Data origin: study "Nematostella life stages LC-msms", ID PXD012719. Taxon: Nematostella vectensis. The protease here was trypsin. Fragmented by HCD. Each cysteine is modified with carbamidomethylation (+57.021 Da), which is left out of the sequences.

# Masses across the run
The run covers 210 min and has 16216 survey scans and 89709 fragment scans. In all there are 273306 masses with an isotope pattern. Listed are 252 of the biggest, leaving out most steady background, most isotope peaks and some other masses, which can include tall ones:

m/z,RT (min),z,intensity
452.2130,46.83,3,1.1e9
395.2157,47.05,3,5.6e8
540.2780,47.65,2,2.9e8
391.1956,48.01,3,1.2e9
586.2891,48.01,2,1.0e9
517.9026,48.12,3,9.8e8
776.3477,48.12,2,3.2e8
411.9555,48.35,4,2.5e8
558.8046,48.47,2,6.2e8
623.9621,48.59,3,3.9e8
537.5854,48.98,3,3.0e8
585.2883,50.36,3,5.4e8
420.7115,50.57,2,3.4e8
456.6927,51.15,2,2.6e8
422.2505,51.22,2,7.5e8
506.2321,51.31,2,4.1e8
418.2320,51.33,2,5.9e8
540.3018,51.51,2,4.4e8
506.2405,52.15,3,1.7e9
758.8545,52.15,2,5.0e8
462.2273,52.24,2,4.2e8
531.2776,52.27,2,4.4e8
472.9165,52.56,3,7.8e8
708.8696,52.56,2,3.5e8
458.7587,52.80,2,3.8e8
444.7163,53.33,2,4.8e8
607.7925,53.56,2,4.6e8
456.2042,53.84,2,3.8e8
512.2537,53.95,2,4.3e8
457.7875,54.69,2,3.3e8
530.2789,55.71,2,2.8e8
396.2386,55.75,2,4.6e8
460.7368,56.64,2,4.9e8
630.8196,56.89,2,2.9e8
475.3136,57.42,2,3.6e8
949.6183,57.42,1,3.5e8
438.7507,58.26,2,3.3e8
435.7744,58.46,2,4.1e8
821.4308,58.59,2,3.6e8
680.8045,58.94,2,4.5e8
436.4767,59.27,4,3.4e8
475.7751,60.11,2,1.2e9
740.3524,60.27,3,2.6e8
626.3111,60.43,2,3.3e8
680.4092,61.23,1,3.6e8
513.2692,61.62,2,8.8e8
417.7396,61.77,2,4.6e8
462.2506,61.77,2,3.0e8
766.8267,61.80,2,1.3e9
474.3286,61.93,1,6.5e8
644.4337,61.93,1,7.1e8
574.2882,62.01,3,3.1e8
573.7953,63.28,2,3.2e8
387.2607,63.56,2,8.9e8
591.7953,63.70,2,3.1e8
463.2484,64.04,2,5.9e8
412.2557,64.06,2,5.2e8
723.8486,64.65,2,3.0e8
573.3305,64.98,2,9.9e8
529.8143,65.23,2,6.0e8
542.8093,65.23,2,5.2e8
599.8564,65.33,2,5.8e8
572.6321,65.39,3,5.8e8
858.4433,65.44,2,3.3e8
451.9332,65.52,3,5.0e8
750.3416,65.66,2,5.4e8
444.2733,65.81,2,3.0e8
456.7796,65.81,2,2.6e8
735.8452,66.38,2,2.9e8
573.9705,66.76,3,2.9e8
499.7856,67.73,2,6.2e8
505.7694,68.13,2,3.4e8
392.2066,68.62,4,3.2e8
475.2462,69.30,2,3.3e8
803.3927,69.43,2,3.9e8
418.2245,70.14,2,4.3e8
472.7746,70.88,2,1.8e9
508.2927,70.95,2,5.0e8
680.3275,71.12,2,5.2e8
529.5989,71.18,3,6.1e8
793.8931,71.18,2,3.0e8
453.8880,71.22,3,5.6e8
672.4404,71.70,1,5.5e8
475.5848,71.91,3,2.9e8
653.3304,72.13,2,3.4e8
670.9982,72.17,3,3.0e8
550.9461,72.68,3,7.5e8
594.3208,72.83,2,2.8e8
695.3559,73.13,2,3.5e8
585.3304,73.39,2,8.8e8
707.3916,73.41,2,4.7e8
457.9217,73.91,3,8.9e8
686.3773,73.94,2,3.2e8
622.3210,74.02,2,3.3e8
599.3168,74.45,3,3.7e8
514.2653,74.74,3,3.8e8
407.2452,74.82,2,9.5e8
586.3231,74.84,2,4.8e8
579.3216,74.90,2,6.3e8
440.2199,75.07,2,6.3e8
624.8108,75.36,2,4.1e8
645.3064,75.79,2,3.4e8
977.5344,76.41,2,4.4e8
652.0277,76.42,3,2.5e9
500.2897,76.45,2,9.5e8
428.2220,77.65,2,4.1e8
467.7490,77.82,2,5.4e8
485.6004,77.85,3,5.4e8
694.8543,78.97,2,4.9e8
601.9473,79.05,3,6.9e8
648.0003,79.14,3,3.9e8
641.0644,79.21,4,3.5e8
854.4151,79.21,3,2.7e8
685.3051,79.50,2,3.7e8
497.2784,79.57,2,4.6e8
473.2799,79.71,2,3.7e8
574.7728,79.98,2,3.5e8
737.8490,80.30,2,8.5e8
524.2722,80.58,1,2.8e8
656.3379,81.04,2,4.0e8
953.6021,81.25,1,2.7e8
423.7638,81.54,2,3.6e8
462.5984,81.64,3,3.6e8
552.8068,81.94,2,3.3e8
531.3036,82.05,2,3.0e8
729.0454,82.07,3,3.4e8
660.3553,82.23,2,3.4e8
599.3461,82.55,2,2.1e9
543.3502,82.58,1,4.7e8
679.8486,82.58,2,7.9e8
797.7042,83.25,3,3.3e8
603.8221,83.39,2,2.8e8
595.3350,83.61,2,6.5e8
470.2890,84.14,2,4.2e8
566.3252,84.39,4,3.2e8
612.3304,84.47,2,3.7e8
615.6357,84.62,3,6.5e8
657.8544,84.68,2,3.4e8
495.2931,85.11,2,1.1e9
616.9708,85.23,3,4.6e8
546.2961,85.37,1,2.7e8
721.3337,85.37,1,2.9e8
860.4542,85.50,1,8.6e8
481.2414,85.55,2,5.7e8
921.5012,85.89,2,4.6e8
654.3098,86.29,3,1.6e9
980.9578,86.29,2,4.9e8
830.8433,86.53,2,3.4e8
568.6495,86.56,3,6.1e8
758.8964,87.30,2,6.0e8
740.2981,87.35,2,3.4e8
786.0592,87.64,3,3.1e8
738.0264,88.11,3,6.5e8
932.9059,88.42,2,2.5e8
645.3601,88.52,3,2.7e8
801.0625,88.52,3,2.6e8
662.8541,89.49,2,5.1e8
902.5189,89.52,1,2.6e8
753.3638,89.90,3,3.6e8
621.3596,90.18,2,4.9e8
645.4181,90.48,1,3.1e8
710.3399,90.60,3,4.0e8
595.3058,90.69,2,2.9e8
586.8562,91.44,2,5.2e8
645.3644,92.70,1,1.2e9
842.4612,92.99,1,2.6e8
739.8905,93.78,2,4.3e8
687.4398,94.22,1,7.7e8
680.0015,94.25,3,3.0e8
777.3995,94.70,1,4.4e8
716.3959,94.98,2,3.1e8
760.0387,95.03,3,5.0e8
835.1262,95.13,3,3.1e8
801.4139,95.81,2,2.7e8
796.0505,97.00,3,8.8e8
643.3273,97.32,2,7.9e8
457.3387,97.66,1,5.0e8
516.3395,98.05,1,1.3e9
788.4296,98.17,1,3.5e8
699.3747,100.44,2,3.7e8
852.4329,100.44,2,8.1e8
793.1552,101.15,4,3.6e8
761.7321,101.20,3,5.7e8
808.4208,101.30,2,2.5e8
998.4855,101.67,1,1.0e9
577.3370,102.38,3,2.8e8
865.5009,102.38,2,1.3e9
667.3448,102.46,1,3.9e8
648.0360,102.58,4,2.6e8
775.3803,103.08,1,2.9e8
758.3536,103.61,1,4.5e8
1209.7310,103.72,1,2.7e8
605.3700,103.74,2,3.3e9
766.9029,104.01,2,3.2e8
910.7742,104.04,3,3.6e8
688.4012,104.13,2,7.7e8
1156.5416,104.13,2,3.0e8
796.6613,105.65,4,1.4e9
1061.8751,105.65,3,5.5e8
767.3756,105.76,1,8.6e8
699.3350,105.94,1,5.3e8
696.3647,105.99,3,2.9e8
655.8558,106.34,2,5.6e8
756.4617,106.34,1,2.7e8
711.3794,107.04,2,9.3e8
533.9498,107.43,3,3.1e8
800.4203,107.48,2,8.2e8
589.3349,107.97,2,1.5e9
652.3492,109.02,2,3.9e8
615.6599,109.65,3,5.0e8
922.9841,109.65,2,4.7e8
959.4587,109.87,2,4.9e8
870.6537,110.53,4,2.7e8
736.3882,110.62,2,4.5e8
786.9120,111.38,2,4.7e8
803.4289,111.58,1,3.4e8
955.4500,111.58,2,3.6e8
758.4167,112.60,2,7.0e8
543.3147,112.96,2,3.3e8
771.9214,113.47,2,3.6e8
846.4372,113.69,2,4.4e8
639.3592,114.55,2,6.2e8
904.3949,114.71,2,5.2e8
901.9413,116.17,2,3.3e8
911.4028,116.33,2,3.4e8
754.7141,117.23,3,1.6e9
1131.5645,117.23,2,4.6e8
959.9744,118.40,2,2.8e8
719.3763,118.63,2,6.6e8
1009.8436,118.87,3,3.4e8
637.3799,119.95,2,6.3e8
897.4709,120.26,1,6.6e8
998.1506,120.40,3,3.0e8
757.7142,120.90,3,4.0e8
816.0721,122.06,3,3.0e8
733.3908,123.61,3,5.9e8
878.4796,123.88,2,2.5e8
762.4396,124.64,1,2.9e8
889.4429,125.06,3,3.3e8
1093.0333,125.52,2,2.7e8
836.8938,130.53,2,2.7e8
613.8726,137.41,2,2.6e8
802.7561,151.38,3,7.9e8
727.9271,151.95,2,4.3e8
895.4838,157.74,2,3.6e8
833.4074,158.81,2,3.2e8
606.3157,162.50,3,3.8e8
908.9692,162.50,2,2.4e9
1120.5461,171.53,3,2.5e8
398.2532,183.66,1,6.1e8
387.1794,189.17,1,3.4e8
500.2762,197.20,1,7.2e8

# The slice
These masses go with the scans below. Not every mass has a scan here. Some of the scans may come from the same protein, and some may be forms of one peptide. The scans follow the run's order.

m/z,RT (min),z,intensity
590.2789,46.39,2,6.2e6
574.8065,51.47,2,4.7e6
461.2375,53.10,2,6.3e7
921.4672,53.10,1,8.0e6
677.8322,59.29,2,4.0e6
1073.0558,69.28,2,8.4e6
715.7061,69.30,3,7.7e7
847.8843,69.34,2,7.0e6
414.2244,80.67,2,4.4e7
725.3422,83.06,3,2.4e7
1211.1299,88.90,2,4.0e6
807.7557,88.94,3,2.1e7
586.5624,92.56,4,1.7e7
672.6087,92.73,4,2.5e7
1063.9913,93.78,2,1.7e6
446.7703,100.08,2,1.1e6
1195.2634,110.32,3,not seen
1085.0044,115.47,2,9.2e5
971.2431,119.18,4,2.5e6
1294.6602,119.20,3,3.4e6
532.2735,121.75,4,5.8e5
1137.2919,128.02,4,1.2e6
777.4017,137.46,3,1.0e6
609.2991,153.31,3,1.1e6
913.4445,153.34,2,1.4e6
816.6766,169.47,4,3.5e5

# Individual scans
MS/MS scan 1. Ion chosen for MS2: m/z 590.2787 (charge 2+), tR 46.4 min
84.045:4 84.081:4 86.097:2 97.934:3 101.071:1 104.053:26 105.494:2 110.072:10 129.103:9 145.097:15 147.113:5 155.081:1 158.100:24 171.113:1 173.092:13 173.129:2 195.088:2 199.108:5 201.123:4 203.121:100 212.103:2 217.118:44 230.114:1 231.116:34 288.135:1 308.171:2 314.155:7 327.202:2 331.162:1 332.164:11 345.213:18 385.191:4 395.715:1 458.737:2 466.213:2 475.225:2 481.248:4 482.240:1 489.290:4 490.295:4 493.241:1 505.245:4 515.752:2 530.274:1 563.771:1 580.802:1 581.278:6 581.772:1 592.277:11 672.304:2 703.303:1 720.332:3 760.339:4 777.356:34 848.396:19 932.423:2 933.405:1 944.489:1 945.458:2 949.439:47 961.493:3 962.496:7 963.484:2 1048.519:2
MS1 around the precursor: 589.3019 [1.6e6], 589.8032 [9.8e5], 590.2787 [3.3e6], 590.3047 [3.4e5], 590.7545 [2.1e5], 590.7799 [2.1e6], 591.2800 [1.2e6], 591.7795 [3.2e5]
Assigned peaks: 147.113 (y1), 345.213 (y3), 505.245 (y4), 592.277 (y5), 720.332 (y6), 777.356 (y7), 848.396 (y8), 949.439 (y9), 475.225 (y9²⁺), 1048.519 (y10), 231.116 (b2), 332.164 (b3), 129.103 (y1-H2O), 327.202 (y3-H2O), 703.303 (y6-NH3), 760.339 (y7-NH3), 932.423 (y9-NH3), 466.213 (y9-H2O²⁺), 515.752 (y10-H2O²⁺), 314.155 (b3-H2O), 385.191 (b4-H2O), 203.121 (a2), 581.278 (parent-H2O²⁺), 581.772 (parent-NH3²⁺), 145.097 (internal TA-CO), 155.081 (internal TA-H2O), 171.113 (internal PT-CO), 173.092 (internal TA), 173.129 (internal VT-CO), 199.108 (internal PT), 201.123 (internal VT), 212.103 (internal TAG-H2O), 230.114 (internal TAG), 84.045 (immonium Q-NH3), 84.081 (immonium K-NH3), 101.071 (immonium Q), 104.053 (immonium M)
Putative peptide: MVTAGQSCPTK
Reliability: 0.99
Protein: Fructose-bisphosphate aldolase (NEMVEDRAFT_v1g244812, A7SF13)

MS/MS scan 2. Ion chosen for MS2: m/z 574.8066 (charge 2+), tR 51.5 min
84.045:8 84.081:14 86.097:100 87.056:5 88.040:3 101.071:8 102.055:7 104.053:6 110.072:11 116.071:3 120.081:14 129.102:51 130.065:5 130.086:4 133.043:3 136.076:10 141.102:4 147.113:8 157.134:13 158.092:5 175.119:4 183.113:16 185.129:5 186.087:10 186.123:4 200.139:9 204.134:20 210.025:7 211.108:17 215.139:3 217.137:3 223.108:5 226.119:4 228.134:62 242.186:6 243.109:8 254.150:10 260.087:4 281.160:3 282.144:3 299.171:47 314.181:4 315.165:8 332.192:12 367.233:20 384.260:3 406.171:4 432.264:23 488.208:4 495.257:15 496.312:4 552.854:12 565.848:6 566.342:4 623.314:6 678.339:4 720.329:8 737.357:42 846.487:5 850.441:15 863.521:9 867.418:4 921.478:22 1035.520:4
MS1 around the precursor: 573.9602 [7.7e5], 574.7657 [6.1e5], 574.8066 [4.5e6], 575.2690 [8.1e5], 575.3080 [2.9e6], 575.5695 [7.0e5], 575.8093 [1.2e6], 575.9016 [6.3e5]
Assigned peaks: 147.113 (y1), 204.134 (y2), 332.192 (y3), 495.257 (y4), 623.314 (y5), 737.357 (y6), 850.441 (y7), 921.478 (y8), 1035.520 (y9), 228.134 (b2), 299.171 (b3), 129.102 (y1-H2O), 130.086 (y1-NH3), 186.123 (y2-H2O), 314.181 (y3-H2O), 315.165 (y3-NH3), 720.329 (y6-NH3), 211.108 (b2-NH3), 281.160 (b3-H2O), 282.144 (b3-NH3), 200.139 (a2), 157.134 (internal AI-CO), 158.092 (internal NA-CO), 185.129 (internal AI), 186.087 (internal NA), 243.109 (internal NQ), 406.171 (internal NQY), 84.045 (immonium Q-NH3), 84.081 (immonium K-NH3), 86.097 (immonium L/I), 87.056 (immonium N), 101.071 (immonium Q), 136.076 (immonium Y)
Putative peptide: LNAINQYQGK
Reliability: 0.99
Protein: Fructose-bisphosphate aldolase (NEMVEDRAFT_v1g244812, A7SF13)

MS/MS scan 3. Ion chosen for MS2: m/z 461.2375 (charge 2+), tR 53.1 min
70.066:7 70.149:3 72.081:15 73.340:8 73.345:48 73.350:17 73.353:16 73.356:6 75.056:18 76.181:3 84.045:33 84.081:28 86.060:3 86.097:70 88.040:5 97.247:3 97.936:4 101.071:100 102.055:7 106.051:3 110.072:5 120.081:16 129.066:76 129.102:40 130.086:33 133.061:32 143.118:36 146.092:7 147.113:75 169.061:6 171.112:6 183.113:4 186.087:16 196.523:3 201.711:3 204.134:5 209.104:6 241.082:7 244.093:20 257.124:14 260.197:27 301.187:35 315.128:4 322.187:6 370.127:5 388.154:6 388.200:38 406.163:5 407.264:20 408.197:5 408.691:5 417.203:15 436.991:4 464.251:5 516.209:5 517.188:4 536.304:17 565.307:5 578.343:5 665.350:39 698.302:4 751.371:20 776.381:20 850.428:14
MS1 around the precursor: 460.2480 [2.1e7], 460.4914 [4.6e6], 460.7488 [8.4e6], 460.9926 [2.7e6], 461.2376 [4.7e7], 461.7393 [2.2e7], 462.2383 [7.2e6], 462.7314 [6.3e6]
Assigned peaks: 147.113 (y1), 260.197 (y2), 407.264 (y3), 536.304 (y4), 665.350 (y5), 850.428 (y7), 129.066 (b2), 257.124 (b3), 129.102 (y1-H2O), 130.086 (y1-NH3), 776.381 (y6-NH3), 388.200 (y6-H2O²⁺), 417.203 (y7-NH3²⁺), 101.071 (a2), 186.087 (internal GQ), 315.128 (internal GQE), 406.163 (internal EEF), 84.045 (immonium E-H2O), 84.081 (immonium K-NH3), 86.097 (immonium L/I), 102.055 (immonium E), 120.081 (immonium F)
Putative peptide: AGQEEFLK
Reliability: 0.99
Protein: Fructose-bisphosphate aldolase (NEMVEDRAFT_v1g244812, A7SF13)

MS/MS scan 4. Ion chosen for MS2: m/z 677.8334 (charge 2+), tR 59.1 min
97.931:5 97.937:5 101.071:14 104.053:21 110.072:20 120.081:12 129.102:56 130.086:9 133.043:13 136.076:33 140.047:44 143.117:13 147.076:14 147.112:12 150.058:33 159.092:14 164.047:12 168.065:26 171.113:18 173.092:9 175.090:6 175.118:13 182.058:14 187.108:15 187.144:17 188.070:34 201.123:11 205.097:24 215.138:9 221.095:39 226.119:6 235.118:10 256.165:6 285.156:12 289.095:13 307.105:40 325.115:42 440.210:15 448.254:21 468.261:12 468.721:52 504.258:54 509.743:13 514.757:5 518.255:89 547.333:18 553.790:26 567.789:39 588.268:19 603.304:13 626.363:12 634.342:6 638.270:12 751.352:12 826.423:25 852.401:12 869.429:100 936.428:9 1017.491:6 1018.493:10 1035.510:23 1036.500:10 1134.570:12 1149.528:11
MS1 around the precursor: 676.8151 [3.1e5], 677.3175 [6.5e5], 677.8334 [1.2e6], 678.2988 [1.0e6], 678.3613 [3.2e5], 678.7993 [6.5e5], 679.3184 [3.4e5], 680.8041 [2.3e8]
Assigned peaks: 150.058 (y1), 221.095 (y2), 638.270 (b5), 751.352 (b6), 440.210 (b7²⁺), 936.428 (b8), 468.721 (b8²⁺), 1035.510 (b9), 518.255 (b9²⁺), 1134.570 (b10), 567.789 (b10²⁺), 603.304 (b11²⁺), 226.119 (b2-H2O), 1017.491 (b9-H2O), 509.743 (b9-NH3²⁺), 256.165 (internal GVV), 285.156 (internal QGV), 101.071 (immonium Q), 104.053 (immonium M), 110.072 (immonium H), 133.043 (immonium C(cam))
Putative peptide: KDCPHIQGVVAM
Reliability: 0.99
Protein: UBP-type domain-containing protein (NEMVEDRAFT_v1g239997, A7RQL5)

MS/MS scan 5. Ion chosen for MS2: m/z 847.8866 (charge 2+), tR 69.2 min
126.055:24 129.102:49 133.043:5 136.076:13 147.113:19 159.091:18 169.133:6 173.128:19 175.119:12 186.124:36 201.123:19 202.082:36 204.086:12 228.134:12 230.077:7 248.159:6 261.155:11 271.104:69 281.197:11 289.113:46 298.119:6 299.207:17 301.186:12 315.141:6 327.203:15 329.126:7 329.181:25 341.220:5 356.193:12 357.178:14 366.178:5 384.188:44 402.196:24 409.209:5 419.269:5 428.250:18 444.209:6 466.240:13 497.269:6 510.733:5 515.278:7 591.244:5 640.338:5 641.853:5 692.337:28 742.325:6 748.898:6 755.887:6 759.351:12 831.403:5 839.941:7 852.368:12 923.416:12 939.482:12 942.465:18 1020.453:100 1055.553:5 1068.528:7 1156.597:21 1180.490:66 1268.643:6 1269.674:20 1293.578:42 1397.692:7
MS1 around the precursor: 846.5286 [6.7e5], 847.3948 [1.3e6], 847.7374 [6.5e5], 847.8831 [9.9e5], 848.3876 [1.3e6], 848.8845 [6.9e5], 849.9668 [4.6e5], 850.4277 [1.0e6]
Assigned peaks: 175.119 (y1), 466.240 (y4), 692.337 (y6), 852.368 (y7), 923.416 (y8), 1020.453 (y9), 510.733 (y9²⁺), 1180.490 (y10), 1293.578 (y11), 202.082 (b2), 289.113 (b3), 402.196 (b4), 515.278 (b5), 271.104 (b3-H2O), 384.188 (b4-H2O), 497.269 (b5-H2O), 173.128 (internal SI-CO), 201.123 (internal SI), 329.126 (internal CPA), 428.250 (internal NSII), 133.043 (immonium C(cam)), 136.076 (immonium Y)
Putative peptide: SNSIICPACPEGYAR
Reliability: 0.99
Protein: CTCK domain-containing protein (NEMVEDRAFT_v1g241202, A7RWN4)

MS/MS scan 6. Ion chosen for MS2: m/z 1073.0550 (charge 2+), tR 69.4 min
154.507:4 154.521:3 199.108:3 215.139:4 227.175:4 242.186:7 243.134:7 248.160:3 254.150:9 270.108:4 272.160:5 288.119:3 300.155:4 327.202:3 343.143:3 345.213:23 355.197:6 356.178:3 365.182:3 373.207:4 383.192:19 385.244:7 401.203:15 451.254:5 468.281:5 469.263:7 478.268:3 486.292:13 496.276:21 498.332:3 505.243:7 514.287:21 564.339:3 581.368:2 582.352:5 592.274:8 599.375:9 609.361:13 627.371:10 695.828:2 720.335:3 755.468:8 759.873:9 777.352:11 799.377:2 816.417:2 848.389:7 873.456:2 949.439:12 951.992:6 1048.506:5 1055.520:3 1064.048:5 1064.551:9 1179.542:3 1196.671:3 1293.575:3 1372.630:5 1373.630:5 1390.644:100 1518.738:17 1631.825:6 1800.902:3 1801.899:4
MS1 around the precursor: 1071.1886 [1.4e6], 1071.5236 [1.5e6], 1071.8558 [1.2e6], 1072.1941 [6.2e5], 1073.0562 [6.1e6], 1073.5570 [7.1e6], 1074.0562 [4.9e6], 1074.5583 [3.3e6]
Compared with scan 1, this peptide measures about 965.55 Da heavier. Shared peaks include that scan's y3, y4, y5, y6, y7, y8, y9 and y10. Shifted by that mass: scan 1's b2 to 1196.671 (b11 here).
Assigned peaks: 248.160 (y2), 345.213 (y3), 505.243 (y4), 592.274 (y5), 720.335 (y6), 777.352 (y7), 848.389 (y8), 949.439 (y9), 1048.506 (y10), 1179.542 (y11), 1390.644 (y13), 695.828 (y13²⁺), 1518.738 (y14), 759.873 (y14²⁺), 1631.825 (y15), 816.417 (y15²⁺), 951.992 (y18²⁺), 243.134 (b2), 300.155 (b3), 401.203 (b4), 514.287 (b5), 627.371 (b6), 755.468 (b7), 1196.671 (b11), 1800.902 (b17), 327.202 (y3-H2O), 1372.630 (y13-H2O), 1373.630 (y13-NH3), 383.192 (b4-H2O), 496.276 (b5-H2O), 609.361 (b6-H2O), 215.139 (a2), 272.160 (a3), 373.207 (a4), 486.292 (a5), 599.375 (a6), 1064.048 (parent-H2O²⁺), 1064.551 (parent-NH3²⁺), 199.108 (internal PT), 227.175 (internal LL), 242.186 (internal LK), 270.108 (internal EGT-H2O), 288.119 (internal EGT), 343.143 (internal PNM), 385.244 (internal GTLL), 1801.899 (b17+i)
Putative peptide: LEGTLLKPNMVTAGQSCPTK
Reliability: 0.99
Protein: Fructose-bisphosphate aldolase (NEMVEDRAFT_v1g244812, A7SF13)

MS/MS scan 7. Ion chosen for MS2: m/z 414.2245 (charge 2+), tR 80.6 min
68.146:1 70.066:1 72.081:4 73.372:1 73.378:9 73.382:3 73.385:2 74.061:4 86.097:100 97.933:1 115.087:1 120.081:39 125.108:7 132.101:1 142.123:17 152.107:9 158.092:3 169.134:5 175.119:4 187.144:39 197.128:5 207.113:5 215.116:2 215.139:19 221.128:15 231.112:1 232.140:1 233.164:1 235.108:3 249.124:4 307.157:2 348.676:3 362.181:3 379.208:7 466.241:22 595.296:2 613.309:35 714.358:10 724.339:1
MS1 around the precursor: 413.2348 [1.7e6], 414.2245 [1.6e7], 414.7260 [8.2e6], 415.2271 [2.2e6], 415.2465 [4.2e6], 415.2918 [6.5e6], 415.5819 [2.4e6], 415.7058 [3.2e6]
Assigned peaks: 175.119 (y1), 232.140 (y2), 379.208 (y3), 466.241 (y4), 613.309 (y5), 307.157 (y5²⁺), 714.358 (y6), 215.139 (b2), 158.092 (y1-NH3), 215.116 (y2-NH3), 362.181 (y3-NH3), 595.296 (y5-H2O), 348.676 (y6-H2O²⁺), 197.128 (b2-H2O), 187.144 (a2), 207.113 (internal FS-CO), 221.128 (internal TF-CO), 231.112 (internal TF-H2O), 235.108 (internal FS), 249.124 (internal TF), 74.061 (immonium T), 86.097 (immonium L/I), 120.081 (immonium F)
Putative peptide: LTFSFGR
Reliability: 0.99
Protein: Fructose-bisphosphate aldolase (NEMVEDRAFT_v1g244812, A7SF13)

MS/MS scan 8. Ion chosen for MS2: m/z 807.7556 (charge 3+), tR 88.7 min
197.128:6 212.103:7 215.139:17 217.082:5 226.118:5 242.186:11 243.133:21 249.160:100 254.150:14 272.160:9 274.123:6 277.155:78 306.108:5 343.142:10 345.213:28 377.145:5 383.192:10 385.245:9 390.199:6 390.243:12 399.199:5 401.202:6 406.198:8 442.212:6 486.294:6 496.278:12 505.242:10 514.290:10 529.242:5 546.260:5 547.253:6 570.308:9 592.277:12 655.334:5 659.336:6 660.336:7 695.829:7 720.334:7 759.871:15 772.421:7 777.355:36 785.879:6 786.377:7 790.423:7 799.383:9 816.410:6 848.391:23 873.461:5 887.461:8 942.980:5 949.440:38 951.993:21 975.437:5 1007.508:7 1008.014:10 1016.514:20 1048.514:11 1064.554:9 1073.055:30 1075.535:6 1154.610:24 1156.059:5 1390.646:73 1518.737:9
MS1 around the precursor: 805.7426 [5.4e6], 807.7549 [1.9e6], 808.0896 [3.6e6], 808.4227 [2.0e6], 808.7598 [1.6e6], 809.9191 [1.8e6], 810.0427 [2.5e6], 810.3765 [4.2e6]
Compared with scan 6, the neutral mass is about 276.15 Da heavier. Shared peaks include that scan's y9, y10, y13, y13²⁺, y14, y14²⁺, y15²⁺ and y18²⁺.
Assigned peaks: 345.213 (y3), 505.242 (y4), 592.277 (y5), 720.334 (y6), 777.355 (y7), 848.391 (y8), 949.440 (y9), 1048.514 (y10), 1390.646 (y13), 695.829 (y13²⁺), 1518.737 (y14), 759.871 (y14²⁺), 816.410 (y15²⁺), 951.993 (y18²⁺), 1016.514 (y19²⁺), 1073.055 (y20²⁺), 277.155 (b2), 390.243 (b3), 942.980 (y18-H2O²⁺), 1007.508 (y19-H2O²⁺), 1064.554 (y20-NH3²⁺), 659.336 (b6-H2O), 772.421 (b7-H2O), 249.160 (a2), 197.128 (internal TL-H2O), 212.103 (internal PN), 215.139 (internal TL), 242.186 (internal LK), 243.133 (internal LE), 254.150 (internal GTL-H2O), 272.160 (internal GTL), 343.142 (internal PNM), 385.245 (internal GTLL), 401.202 (internal LEGT), 406.198 (internal YLE), 442.212 (internal PNMV), 1008.014 (y19-H2O²⁺+i)
Putative peptide: IYLEGTLLKPNMVTAGQSCPTK
Reliability: 0.99
Protein: Fructose-bisphosphate aldolase (NEMVEDRAFT_v1g244812, A7SF13)

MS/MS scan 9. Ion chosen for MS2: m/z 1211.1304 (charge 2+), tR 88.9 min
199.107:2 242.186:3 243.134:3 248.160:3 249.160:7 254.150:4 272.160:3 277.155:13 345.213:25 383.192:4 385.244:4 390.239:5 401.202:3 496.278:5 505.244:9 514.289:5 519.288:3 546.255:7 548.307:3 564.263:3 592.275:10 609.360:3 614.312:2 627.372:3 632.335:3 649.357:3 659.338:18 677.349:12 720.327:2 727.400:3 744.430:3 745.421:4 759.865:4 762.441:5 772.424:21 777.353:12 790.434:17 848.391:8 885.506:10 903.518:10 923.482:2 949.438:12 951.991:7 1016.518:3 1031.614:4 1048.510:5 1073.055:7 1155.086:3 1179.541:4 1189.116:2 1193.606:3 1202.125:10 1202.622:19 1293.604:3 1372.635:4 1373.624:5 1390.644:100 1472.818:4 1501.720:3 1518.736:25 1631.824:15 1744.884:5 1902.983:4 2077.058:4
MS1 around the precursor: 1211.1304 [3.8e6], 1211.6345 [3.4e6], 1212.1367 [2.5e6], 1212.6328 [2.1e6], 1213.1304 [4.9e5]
Same neutral mass as scan 8, at another charge and at about the same time. Shared peaks include scan 8's y8, y9, y10, y13, y14, y18²⁺, y19²⁺ and y20²⁺.
Assigned peaks: 248.160 (y2), 345.213 (y3), 505.244 (y4), 592.275 (y5), 720.327 (y6), 777.353 (y7), 848.391 (y8), 949.438 (y9), 1048.510 (y10), 1179.541 (y11), 1390.644 (y13), 1518.736 (y14), 1631.824 (y15), 923.482 (y17²⁺), 1902.983 (y18), 951.991 (y18²⁺), 1016.518 (y19²⁺), 1073.055 (y20²⁺), 277.155 (b2), 390.239 (b3), 677.349 (b6), 790.434 (b7), 903.518 (b8), 1031.614 (b9), 1472.818 (b13), 2077.058 (b19), 1372.635 (y13-H2O), 1373.624 (y13-NH3), 1501.720 (y14-NH3), 659.338 (b6-H2O), 772.424 (b7-H2O), 885.506 (b8-H2O), 249.160 (a2), 649.357 (a6), 762.441 (a7), 1202.125 (parent-H2O²⁺), 1202.622 (parent-NH3²⁺), 199.107 (internal PT), 242.186 (internal LK), 243.134 (internal LE), 254.150 (internal GTL-H2O), 272.160 (internal GTL), 385.244 (internal GTLL), 401.202 (internal LEGT)
Putative peptide: IYLEGTLLKPNMVTAGQSCPTK
Reliability: 0.99
Protein: Fructose-bisphosphate aldolase (NEMVEDRAFT_v1g244812, A7SF13)

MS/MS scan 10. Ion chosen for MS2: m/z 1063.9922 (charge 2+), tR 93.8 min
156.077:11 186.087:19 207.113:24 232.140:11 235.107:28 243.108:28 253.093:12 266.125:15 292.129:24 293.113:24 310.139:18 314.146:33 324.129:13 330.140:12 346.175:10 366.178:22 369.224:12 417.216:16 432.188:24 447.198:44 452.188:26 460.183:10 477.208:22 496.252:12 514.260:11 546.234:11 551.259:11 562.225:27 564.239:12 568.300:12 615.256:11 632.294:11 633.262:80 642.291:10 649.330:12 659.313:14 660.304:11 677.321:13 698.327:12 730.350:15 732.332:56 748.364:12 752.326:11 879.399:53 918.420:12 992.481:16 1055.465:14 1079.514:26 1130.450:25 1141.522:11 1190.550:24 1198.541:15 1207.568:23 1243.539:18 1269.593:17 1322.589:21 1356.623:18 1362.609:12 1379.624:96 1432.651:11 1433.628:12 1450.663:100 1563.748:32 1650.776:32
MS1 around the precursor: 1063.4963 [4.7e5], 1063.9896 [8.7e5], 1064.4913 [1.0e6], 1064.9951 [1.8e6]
Assigned peaks: 310.139 (y2), 447.198 (y3), 562.225 (y4), 633.262 (y5), 732.332 (y6), 879.399 (y7), 992.481 (y8), 1079.514 (y9), 1207.568 (y10), 1322.589 (y11), 1379.624 (y12), 1450.663 (y13), 1563.748 (y14), 1650.776 (y15), 918.420 (y17²⁺), 235.107 (b2), 292.129 (b3), 477.208 (b5), 564.239 (b6), 677.321 (b7), 748.364 (b8), 293.113 (y2-NH3), 1190.550 (y10-NH3), 1362.609 (y12-NH3), 1432.651 (y13-H2O), 1433.628 (y13-NH3), 460.183 (b5-NH3), 546.234 (b6-H2O), 659.313 (b7-H2O), 660.304 (b7-NH3), 730.350 (b8-H2O), 207.113 (a2), 649.330 (a7), 186.087 (internal GQ), 243.108 (internal GGQ), 253.093 (internal N(deam)H), 266.125 (internal HQ), 314.146 (internal AGGQ), 324.129 (internal AN(deam)H), 330.140 (internal GGQS), 452.188 (internal AN(deam)HQ)
Putative peptide: YAGGQSLAGDQSLFVAN(deam)HQY
Reliability: 0.99
Protein: Fructose-bisphosphate aldolase (NEMVEDRAFT_v1g244812, A7SF13)

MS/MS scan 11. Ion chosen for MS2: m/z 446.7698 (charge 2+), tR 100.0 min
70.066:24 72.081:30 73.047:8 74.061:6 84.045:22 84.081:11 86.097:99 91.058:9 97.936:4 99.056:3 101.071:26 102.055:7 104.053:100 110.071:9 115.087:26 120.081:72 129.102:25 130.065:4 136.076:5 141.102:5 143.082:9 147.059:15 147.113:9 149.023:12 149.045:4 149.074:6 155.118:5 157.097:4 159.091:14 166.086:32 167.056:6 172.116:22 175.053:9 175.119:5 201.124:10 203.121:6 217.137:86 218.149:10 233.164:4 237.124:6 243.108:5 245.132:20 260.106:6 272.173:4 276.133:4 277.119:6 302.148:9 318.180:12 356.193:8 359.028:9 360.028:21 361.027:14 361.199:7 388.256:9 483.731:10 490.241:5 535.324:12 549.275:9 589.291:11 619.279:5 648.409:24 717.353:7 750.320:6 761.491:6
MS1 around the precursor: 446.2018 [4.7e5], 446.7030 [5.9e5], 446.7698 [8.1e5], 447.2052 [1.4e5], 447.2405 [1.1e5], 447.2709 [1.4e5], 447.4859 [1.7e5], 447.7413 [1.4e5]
Assigned peaks: 147.113 (y1), 218.149 (y2), 388.256 (y4), 535.324 (y5), 648.409 (y6), 761.491 (y7), 245.132 (b2), 129.102 (y1-H2O), 201.124 (y2-NH3), 217.137 (a2), 318.180 (internal LFG), 84.081 (immonium K-NH3), 86.097 (immonium L/I), 104.053 (immonium M), 120.081 (immonium F)
Putative peptide: MLLFGLAK
Reliability: 0.99
Protein: UBP-type domain-containing protein (NEMVEDRAFT_v1g239997, A7RQL5)

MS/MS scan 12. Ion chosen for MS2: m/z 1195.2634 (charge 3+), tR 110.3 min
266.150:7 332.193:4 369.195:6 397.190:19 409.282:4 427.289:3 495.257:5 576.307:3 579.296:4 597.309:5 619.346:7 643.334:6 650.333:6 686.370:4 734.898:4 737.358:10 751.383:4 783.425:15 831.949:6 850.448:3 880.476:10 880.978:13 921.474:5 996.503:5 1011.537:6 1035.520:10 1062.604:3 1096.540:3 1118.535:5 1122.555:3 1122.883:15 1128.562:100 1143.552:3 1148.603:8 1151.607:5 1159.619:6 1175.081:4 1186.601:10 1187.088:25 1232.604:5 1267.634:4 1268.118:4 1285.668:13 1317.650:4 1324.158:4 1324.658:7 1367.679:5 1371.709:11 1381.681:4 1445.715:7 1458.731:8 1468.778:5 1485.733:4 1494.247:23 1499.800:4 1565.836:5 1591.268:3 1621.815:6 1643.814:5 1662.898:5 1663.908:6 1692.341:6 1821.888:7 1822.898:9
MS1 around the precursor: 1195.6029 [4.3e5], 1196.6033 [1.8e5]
Against scan 2, this peptide measures about 2435.17 Da heavier. Recurring here: scan 2's y3, y4, y6, y8 and y9.
Assigned peaks: 332.193 (y3), 495.257 (y4), 737.358 (y6), 921.474 (y8), 1035.520 (y9), 1148.603 (y10), 1285.668 (y11), 643.334 (y11²⁺), 1499.800 (y13), 1143.552 (y21²⁺), 1187.088 (y22²⁺), 1445.715 (y27²⁺), 1494.247 (y28²⁺), 1643.814 (y31²⁺), 1692.341 (y32²⁺), 1128.562 (y32³⁺), 597.309 (b6), 751.383 (b8), 850.448 (b9), 1367.679 (b27²⁺), 1485.733 (y28-NH3²⁺), 579.296 (b6-H2O), 266.150 (internal PPA), 397.190 (internal PPAM)
Putative peptide: TVPPAMPGVTFLSGGQSEEQATIHLNAINQYQGK
Reliability: 0.99
Protein: Fructose-bisphosphate aldolase (NEMVEDRAFT_v1g244812, A7SF13)

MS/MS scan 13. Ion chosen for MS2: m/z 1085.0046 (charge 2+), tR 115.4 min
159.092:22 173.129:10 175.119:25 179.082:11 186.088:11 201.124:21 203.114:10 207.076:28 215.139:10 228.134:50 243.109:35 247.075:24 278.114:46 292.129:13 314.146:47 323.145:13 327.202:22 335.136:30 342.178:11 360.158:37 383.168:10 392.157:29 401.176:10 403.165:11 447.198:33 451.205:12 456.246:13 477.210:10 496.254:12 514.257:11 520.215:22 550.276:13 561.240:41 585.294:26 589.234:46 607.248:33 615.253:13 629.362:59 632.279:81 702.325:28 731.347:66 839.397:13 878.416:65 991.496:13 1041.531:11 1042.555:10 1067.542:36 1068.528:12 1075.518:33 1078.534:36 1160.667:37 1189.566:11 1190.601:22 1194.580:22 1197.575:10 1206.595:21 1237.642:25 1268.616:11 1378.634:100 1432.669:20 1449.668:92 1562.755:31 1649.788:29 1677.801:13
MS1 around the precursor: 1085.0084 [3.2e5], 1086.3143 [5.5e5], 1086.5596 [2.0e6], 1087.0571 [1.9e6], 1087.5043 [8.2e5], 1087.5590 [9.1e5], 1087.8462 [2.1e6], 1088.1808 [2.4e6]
Assigned peaks: 447.198 (y3), 561.240 (y4), 632.279 (y5), 731.347 (y6), 878.416 (y7), 991.496 (y8), 1078.534 (y9), 1206.595 (y10), 1378.634 (y12), 1449.668 (y13), 1562.755 (y14), 1649.788 (y15), 207.076 (b1), 278.114 (b2), 335.136 (b3), 392.157 (b4), 520.215 (b5), 607.248 (b6), 292.129 (y2-H2O), 615.253 (y5-NH3), 1189.566 (y10-NH3), 589.234 (b6-H2O), 702.325 (b7-H2O), 179.082 (a1), 173.129 (internal SL-CO), 186.088 (internal GQ), 201.124 (internal SL), 243.109 (internal GGQ), 314.146 (internal AGGQ), 323.145 (internal ANH), 451.205 (internal ANHQ)
Putative peptide: (carb)-YAGGQSLAGDQSLFVANHQY
Reliability: 0.85
Protein: Fructose-bisphosphate aldolase (NEMVEDRAFT_v1g244812, A7SF13)

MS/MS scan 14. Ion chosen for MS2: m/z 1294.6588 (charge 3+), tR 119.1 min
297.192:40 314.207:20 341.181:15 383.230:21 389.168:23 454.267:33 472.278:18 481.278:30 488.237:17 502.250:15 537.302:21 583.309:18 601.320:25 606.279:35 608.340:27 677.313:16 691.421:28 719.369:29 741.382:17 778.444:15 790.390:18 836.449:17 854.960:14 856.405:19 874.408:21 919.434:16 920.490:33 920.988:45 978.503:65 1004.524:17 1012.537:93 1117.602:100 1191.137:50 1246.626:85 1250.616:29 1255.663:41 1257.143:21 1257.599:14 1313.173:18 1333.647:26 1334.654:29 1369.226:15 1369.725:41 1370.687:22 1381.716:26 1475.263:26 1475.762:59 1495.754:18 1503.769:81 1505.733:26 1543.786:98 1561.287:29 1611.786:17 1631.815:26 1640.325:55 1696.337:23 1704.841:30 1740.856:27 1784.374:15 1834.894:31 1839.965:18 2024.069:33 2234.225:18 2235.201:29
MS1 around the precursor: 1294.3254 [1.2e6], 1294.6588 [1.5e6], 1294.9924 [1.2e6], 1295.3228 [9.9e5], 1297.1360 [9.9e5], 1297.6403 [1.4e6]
Assigned peaks: 537.302 (y4), 608.340 (y5), 978.503 (y8), 1246.626 (y11), 1333.647 (y12), 1543.786 (y14), 836.449 (y15²⁺), 1839.965 (y17), 920.490 (y17²⁺), 2024.069 (y19), 1012.537 (y19²⁺), 2234.225 (y21), 1117.602 (y21²⁺), 1191.137 (y22²⁺), 1255.663 (y23²⁺), 1369.226 (y25²⁺), 1475.263 (y27²⁺), 1503.769 (y28²⁺), 1561.287 (y29²⁺), 1611.786 (y30²⁺), 1640.325 (y31²⁺), 1704.841 (y32²⁺), 314.207 (b3), 472.278 (b5), 601.320 (b6), 874.408 (b9), 1631.815 (y31-NH3²⁺), 1696.337 (y32-NH3²⁺), 383.230 (b4-H2O), 454.267 (b5-H2O), 583.309 (b6-H2O), 741.382 (b8-H2O), 856.405 (b9-H2O), 297.192 (internal PAK), 389.168 (internal TSAE), 481.278 (internal PSPAK), 920.988 (y17²⁺+i), 1334.654 (y12+i), 1369.725 (y25²⁺+i), 1475.762 (y27²⁺+i)
Putative peptide: IVTSAEGTDGPDNIEFPLPSPAKPLSPGNPSWANYIK at M+2
Reliability: 0.99
Protein: Galactokinase (NEMVEDRAFT_v1g124869, A7SNG6)

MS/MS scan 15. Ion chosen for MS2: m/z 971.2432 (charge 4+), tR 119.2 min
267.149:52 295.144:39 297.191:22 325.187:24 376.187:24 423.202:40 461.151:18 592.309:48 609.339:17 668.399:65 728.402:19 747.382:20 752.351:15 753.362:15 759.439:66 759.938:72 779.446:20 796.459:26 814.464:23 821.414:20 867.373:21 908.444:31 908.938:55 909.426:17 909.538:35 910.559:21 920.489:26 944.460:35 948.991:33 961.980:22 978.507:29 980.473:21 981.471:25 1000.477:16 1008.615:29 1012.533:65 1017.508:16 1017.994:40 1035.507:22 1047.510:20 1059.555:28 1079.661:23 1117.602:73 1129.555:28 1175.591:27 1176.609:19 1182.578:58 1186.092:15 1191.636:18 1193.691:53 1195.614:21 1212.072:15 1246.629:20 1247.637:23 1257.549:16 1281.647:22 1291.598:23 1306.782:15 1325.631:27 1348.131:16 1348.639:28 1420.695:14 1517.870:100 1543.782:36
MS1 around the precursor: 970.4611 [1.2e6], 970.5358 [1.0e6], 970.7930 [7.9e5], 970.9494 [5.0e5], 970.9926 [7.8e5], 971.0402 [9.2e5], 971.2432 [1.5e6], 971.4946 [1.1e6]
Assigned peaks: 978.507 (y8), 1246.629 (y11), 1543.782 (y14), 920.489 (y17²⁺), 1012.533 (y19²⁺), 1117.602 (y21²⁺), 1257.549 (b13), 1247.637 (y11+i)
Putative peptide: IVTSAEGTDGPDNIEFPLPSPAKPLSPGNPSWANYIK at M+2
Reliability: 0.60
Protein: Galactokinase (NEMVEDRAFT_v1g124869, A7SNG6), if the peptide is right

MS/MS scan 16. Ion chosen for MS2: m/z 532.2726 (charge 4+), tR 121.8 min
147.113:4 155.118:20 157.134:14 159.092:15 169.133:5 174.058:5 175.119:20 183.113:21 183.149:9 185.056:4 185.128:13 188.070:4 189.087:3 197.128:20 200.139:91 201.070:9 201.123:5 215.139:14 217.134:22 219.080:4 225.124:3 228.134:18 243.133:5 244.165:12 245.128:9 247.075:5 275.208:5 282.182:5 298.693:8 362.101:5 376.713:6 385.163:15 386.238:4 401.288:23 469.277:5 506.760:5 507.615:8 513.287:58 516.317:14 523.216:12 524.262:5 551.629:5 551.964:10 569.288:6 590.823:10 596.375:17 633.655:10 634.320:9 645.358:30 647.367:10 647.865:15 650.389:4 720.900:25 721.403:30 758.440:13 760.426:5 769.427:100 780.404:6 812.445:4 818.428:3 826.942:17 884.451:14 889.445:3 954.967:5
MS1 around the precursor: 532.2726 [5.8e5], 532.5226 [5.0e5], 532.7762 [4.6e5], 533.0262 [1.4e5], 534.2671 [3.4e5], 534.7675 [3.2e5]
Assigned peaks: 175.119 (y1), 401.288 (y3), 516.317 (y4), 645.358 (y5), 758.440 (y6), 590.823 (y9²⁺), 647.367 (y10²⁺), 720.900 (y11²⁺), 769.427 (y12²⁺), 513.287 (y12³⁺), 826.942 (y13²⁺), 551.629 (y13³⁺), 884.451 (y14²⁺), 633.655 (y15³⁺), 228.134 (b2), 760.426 (y12-H2O²⁺), 818.428 (y13-NH3²⁺), 200.139 (a2), 215.139 (internal IE-CO), 217.134 (internal PF-CO), 219.080 (internal MD-CO), 225.124 (internal IE-H2O), 243.133 (internal IE), 245.128 (internal PF), 247.075 (internal MD), 362.101 (internal MDD), 647.865 (y10²⁺+i), 721.403 (y11²⁺+i)
Putative peptide: NIMDDPFIREHIEDLLR
Reliability: 0.99
Protein: COP9 signalosome complex subunit 2 (NEMVEDRAFT_v1g160233, A7RLS7)

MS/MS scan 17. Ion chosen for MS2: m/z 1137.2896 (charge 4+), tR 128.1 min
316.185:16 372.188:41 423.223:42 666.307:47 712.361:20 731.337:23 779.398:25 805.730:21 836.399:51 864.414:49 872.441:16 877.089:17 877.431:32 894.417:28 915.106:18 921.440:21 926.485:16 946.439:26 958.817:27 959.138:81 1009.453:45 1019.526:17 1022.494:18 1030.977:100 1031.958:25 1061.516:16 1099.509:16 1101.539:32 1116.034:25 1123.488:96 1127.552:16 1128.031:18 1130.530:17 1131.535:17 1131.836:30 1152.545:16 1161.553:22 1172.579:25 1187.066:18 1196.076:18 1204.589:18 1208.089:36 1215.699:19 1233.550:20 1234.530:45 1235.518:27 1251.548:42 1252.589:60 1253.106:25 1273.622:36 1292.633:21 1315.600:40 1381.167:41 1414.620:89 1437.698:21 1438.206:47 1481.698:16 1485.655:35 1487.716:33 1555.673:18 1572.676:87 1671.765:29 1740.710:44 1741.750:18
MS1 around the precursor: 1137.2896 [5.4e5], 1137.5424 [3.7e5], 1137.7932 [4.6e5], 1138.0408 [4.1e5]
Assigned peaks: 423.223 (y3), 666.307 (y5), 779.398 (y6), 894.417 (y7), 1009.453 (y8), 1123.488 (y9), 1251.548 (y10), 1414.620 (y11), 1485.655 (y12), 1572.676 (y13), 1671.765 (y14), 372.188 (b4), 731.337 (b7), 946.439 (b9), 1116.034 (b20²⁺), 1172.579 (b21²⁺), 1208.089 (b22²⁺), 805.730 (b22³⁺), 1273.622 (b23²⁺), 1381.167 (b25²⁺), 1437.698 (b26²⁺), 958.817 (b26³⁺), 1233.550 (y10-H2O), 1234.530 (y10-NH3), 1555.673 (y13-NH3), 1315.600 (b24-NH3²⁺), 1438.206 (b26²⁺+i)
Putative peptide: SGINPFDSQEAKPYKNDPEILAMTNLVSAYQNDDINEFEK at M+1
Reliability: 0.85
Protein: COP9 signalosome complex subunit 2 (NEMVEDRAFT_v1g160233, A7RLS7)

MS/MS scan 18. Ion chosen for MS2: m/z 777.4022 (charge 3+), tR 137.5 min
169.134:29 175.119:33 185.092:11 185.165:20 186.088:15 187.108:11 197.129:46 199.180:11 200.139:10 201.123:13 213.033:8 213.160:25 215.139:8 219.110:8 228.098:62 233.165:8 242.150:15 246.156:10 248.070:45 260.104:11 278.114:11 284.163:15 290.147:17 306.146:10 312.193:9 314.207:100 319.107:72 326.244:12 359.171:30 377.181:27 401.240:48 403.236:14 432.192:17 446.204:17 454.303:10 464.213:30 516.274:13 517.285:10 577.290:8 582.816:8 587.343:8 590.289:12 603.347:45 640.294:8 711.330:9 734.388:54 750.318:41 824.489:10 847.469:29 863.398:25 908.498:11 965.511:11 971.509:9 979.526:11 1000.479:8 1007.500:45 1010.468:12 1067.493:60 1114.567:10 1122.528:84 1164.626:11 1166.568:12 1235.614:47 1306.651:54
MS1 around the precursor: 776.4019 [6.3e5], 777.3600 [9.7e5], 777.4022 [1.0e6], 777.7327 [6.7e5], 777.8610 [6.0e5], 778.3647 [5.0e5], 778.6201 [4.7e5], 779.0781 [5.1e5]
Assigned peaks: 175.119 (y1), 246.156 (y2), 590.289 (y5), 750.318 (y6), 863.398 (y7), 1010.468 (y8), 1067.493 (y9), 1166.568 (y10), 213.160 (b2), 326.244 (b3), 454.303 (b4), 1164.626 (b11), 185.165 (a2), 640.294 (internal PEDIAN)
Putative peptide: LVLQPEDIANAVGFLCSQEAR
Reliability: 0.99
Protein: Uncharacterized protein (NEMVEDRAFT_v1g247064, A7SS52)

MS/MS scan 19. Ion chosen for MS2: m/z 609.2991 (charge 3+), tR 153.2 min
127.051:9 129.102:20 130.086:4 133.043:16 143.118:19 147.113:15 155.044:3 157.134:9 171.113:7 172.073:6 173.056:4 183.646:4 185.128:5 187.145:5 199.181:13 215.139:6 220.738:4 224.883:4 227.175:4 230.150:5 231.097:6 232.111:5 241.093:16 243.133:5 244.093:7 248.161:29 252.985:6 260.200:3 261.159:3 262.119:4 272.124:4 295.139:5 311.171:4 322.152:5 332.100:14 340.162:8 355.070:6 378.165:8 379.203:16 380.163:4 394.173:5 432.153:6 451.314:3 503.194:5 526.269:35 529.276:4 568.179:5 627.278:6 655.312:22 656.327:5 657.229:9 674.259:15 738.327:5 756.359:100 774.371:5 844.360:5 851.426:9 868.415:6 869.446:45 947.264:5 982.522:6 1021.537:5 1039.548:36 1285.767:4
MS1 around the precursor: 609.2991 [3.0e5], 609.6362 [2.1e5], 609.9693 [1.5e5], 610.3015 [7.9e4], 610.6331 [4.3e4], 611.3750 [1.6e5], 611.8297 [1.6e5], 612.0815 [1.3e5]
Assigned peaks: 147.113 (y1), 248.161 (y2), 379.203 (y3), 526.269 (y4), 655.312 (y5), 756.359 (y6), 869.446 (y7), 982.522 (y8), 1039.548 (y9), 172.073 (b2), 332.100 (b3), 674.259 (b7), 844.360 (b9), 129.102 (y1-H2O), 130.086 (y1-NH3), 230.150 (y2-H2O), 851.426 (y7-H2O), 1021.537 (y9-H2O), 155.044 (b2-NH3), 657.229 (b7-NH3), 143.118 (internal IG-CO), 157.134 (internal AI-CO), 171.113 (internal IG), 173.056 (internal GD), 185.128 (internal AI), 187.145 (internal LT-CO), 199.181 (internal LL-CO), 215.139 (internal LT), 227.175 (internal LL), 231.097 (internal TE), 244.093 (internal GDA), 272.124 (internal VGD), 378.165 (internal TEF), 380.163 (internal FMT), 432.153 (internal CVGD), 133.043 (immonium C(cam))
Putative peptide: GNCVGDAIGLLTEFMTK
Reliability: 0.99
Protein: UBP-type domain-containing protein (NEMVEDRAFT_v1g239997, A7RQL5)

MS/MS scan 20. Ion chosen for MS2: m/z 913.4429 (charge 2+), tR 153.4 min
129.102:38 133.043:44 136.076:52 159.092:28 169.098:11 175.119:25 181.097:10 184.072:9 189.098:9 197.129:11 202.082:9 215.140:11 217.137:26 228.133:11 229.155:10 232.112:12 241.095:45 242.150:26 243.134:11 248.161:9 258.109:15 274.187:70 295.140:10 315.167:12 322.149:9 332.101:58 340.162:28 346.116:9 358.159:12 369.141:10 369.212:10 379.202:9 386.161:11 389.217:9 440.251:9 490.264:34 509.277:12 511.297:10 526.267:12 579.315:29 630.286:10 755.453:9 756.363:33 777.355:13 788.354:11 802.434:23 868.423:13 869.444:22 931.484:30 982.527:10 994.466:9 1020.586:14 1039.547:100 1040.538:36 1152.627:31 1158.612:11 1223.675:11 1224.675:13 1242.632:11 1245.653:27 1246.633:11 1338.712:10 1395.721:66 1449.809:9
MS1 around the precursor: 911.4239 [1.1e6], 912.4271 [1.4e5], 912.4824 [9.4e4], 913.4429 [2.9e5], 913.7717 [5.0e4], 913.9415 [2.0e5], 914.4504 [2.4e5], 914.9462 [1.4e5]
The same neutral mass as scan 19, at another charge and at about the same time. The peaks in common include scan 19's b3, y2, y3, y4, y6, y7, y8 and y9.
Assigned peaks: 248.161 (y2), 379.202 (y3), 526.267 (y4), 756.363 (y6), 869.444 (y7), 982.527 (y8), 1039.547 (y9), 1152.627 (y10), 1223.675 (y11), 1338.712 (y12), 1395.721 (y13), 332.101 (b3), 129.102 (y1-H2O), 242.150 (internal AIG), 133.043 (immonium C(cam)), 1224.675 (y11+i)
Putative peptide: GNCVGDAIGLLTEFMTK
Reliability: 0.99
Protein: UBP-type domain-containing protein (NEMVEDRAFT_v1g239997, A7RQL5)

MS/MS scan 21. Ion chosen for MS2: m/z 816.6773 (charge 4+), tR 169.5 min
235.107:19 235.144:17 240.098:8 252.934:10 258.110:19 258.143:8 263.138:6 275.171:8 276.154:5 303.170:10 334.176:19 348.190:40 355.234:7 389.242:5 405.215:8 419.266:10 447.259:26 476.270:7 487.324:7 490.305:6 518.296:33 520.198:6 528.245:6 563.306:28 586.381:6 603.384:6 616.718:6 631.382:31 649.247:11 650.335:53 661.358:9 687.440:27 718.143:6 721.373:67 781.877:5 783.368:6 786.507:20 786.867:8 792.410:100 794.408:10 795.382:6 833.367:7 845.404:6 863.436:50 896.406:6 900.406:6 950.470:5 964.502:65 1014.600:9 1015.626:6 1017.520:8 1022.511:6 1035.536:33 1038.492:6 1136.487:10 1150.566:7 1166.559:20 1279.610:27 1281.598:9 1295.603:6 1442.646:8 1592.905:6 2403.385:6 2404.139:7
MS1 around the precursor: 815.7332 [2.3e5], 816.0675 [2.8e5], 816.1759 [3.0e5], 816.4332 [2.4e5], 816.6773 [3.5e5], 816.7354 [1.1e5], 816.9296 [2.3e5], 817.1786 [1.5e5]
Assigned peaks: 275.171 (y3), 487.324 (y5), 687.440 (y7), 786.507 (y8), 1442.646 (b13), 258.143 (y3-NH3), 1279.610 (b23-NH3²⁺)
Putative peptide: VNLIGEHTDYNEGFVFPMALDLVTVIVGAK at M+2
Reliability: 0.55
Protein: Galactokinase (NEMVEDRAFT_v1g124869, A7SNG6), if the peptide is right

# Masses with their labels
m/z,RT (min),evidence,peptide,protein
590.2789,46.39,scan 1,MVTAGQSCPTK,Fructose-bisphosphate aldolase (A7SF13)
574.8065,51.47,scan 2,LNAINQYQGK,Fructose-bisphosphate aldolase (A7SF13)
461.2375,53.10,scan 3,AGQEEFLK,Fructose-bisphosphate aldolase (A7SF13)
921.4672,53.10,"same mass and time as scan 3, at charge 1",AGQEEFLK,Fructose-bisphosphate aldolase (A7SF13)
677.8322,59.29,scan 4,KDCPHIQGVVAM,UBP-type domain-containing protein (A7RQL5)
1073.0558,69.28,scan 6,LEGTLLKPNMVTAGQSCPTK,Fructose-bisphosphate aldolase (A7SF13)
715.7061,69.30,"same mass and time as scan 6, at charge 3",LEGTLLKPNMVTAGQSCPTK,Fructose-bisphosphate aldolase (A7SF13)
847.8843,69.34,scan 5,SNSIICPACPEGYAR,CTCK domain-containing protein (A7RWN4)
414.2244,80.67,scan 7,LTFSFGR,Fructose-bisphosphate aldolase (A7SF13)
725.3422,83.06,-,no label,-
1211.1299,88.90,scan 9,IYLEGTLLKPNMVTAGQSCPTK,Fructose-bisphosphate aldolase (A7SF13)
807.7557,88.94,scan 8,IYLEGTLLKPNMVTAGQSCPTK,Fructose-bisphosphate aldolase (A7SF13)
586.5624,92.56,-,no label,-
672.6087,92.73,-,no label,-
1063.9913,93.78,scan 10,YAGGQSLAGDQSLFVAN(deam)HQY,Fructose-bisphosphate aldolase (A7SF13)
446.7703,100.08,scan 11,MLLFGLAK,UBP-type domain-containing protein (A7RQL5)
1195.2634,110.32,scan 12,TVPPAMPGVTFLSGGQSEEQATIHLNAINQYQGK,Fructose-bisphosphate aldolase (A7SF13)
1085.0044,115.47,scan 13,(carb)-YAGGQSLAGDQSLFVANHQY,Fructose-bisphosphate aldolase (A7SF13)
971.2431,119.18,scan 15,IVTSAEGTDGPDNIEFPLPSPAKPLSPGNPSWANYIK at M+2 (uncertain),"Galactokinase (A7SNG6), if the peptide is right"
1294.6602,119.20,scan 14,IVTSAEGTDGPDNIEFPLPSPAKPLSPGNPSWANYIK at M+2,Galactokinase (A7SNG6)
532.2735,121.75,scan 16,NIMDDPFIREHIEDLLR,COP9 signalosome complex subunit 2 (A7RLS7)
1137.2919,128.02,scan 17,SGINPFDSQEAKPYKNDPEILAMTNLVSAYQNDDINEFEK at M+1,COP9 signalosome complex subunit 2 (A7RLS7)
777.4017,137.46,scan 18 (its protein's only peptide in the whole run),LVLQPEDIANAVGFLCSQEAR,Uncharacterized protein (A7SS52) (rests on one peptide)
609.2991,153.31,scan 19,GNCVGDAIGLLTEFMTK,UBP-type domain-containing protein (A7RQL5)
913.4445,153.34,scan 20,GNCVGDAIGLLTEFMTK,UBP-type domain-containing protein (A7RQL5)
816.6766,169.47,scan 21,VNLIGEHTDYNEGFVFPMALDLVTVIVGAK at M+2 (uncertain),"Galactokinase (A7SNG6), if the peptide is right"

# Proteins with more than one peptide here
- Scans 1, 2, 3, 6, 7, 8, 9, 10, 12 and 13: 8 peptides of Fructose-bisphosphate aldolase (NEMVEDRAFT_v1g244812, A7SF13). These scans cover residues 220-241, 258-291, 296-302, 321-328 and 341-360 of its 360 residues.
- Scans 4, 11, 19 and 20: 3 peptides of UBP-type domain-containing protein (NEMVEDRAFT_v1g239997, A7RQL5). These scans cover residues 14-25, 159-175 and 207-214 of its 265 residues.
- Scans 16 and 17: 2 peptides of COP9 signalosome complex subunit 2 (NEMVEDRAFT_v1g160233, A7RLS7). These scans cover residues 277-316 and 324-340 of its 431 residues.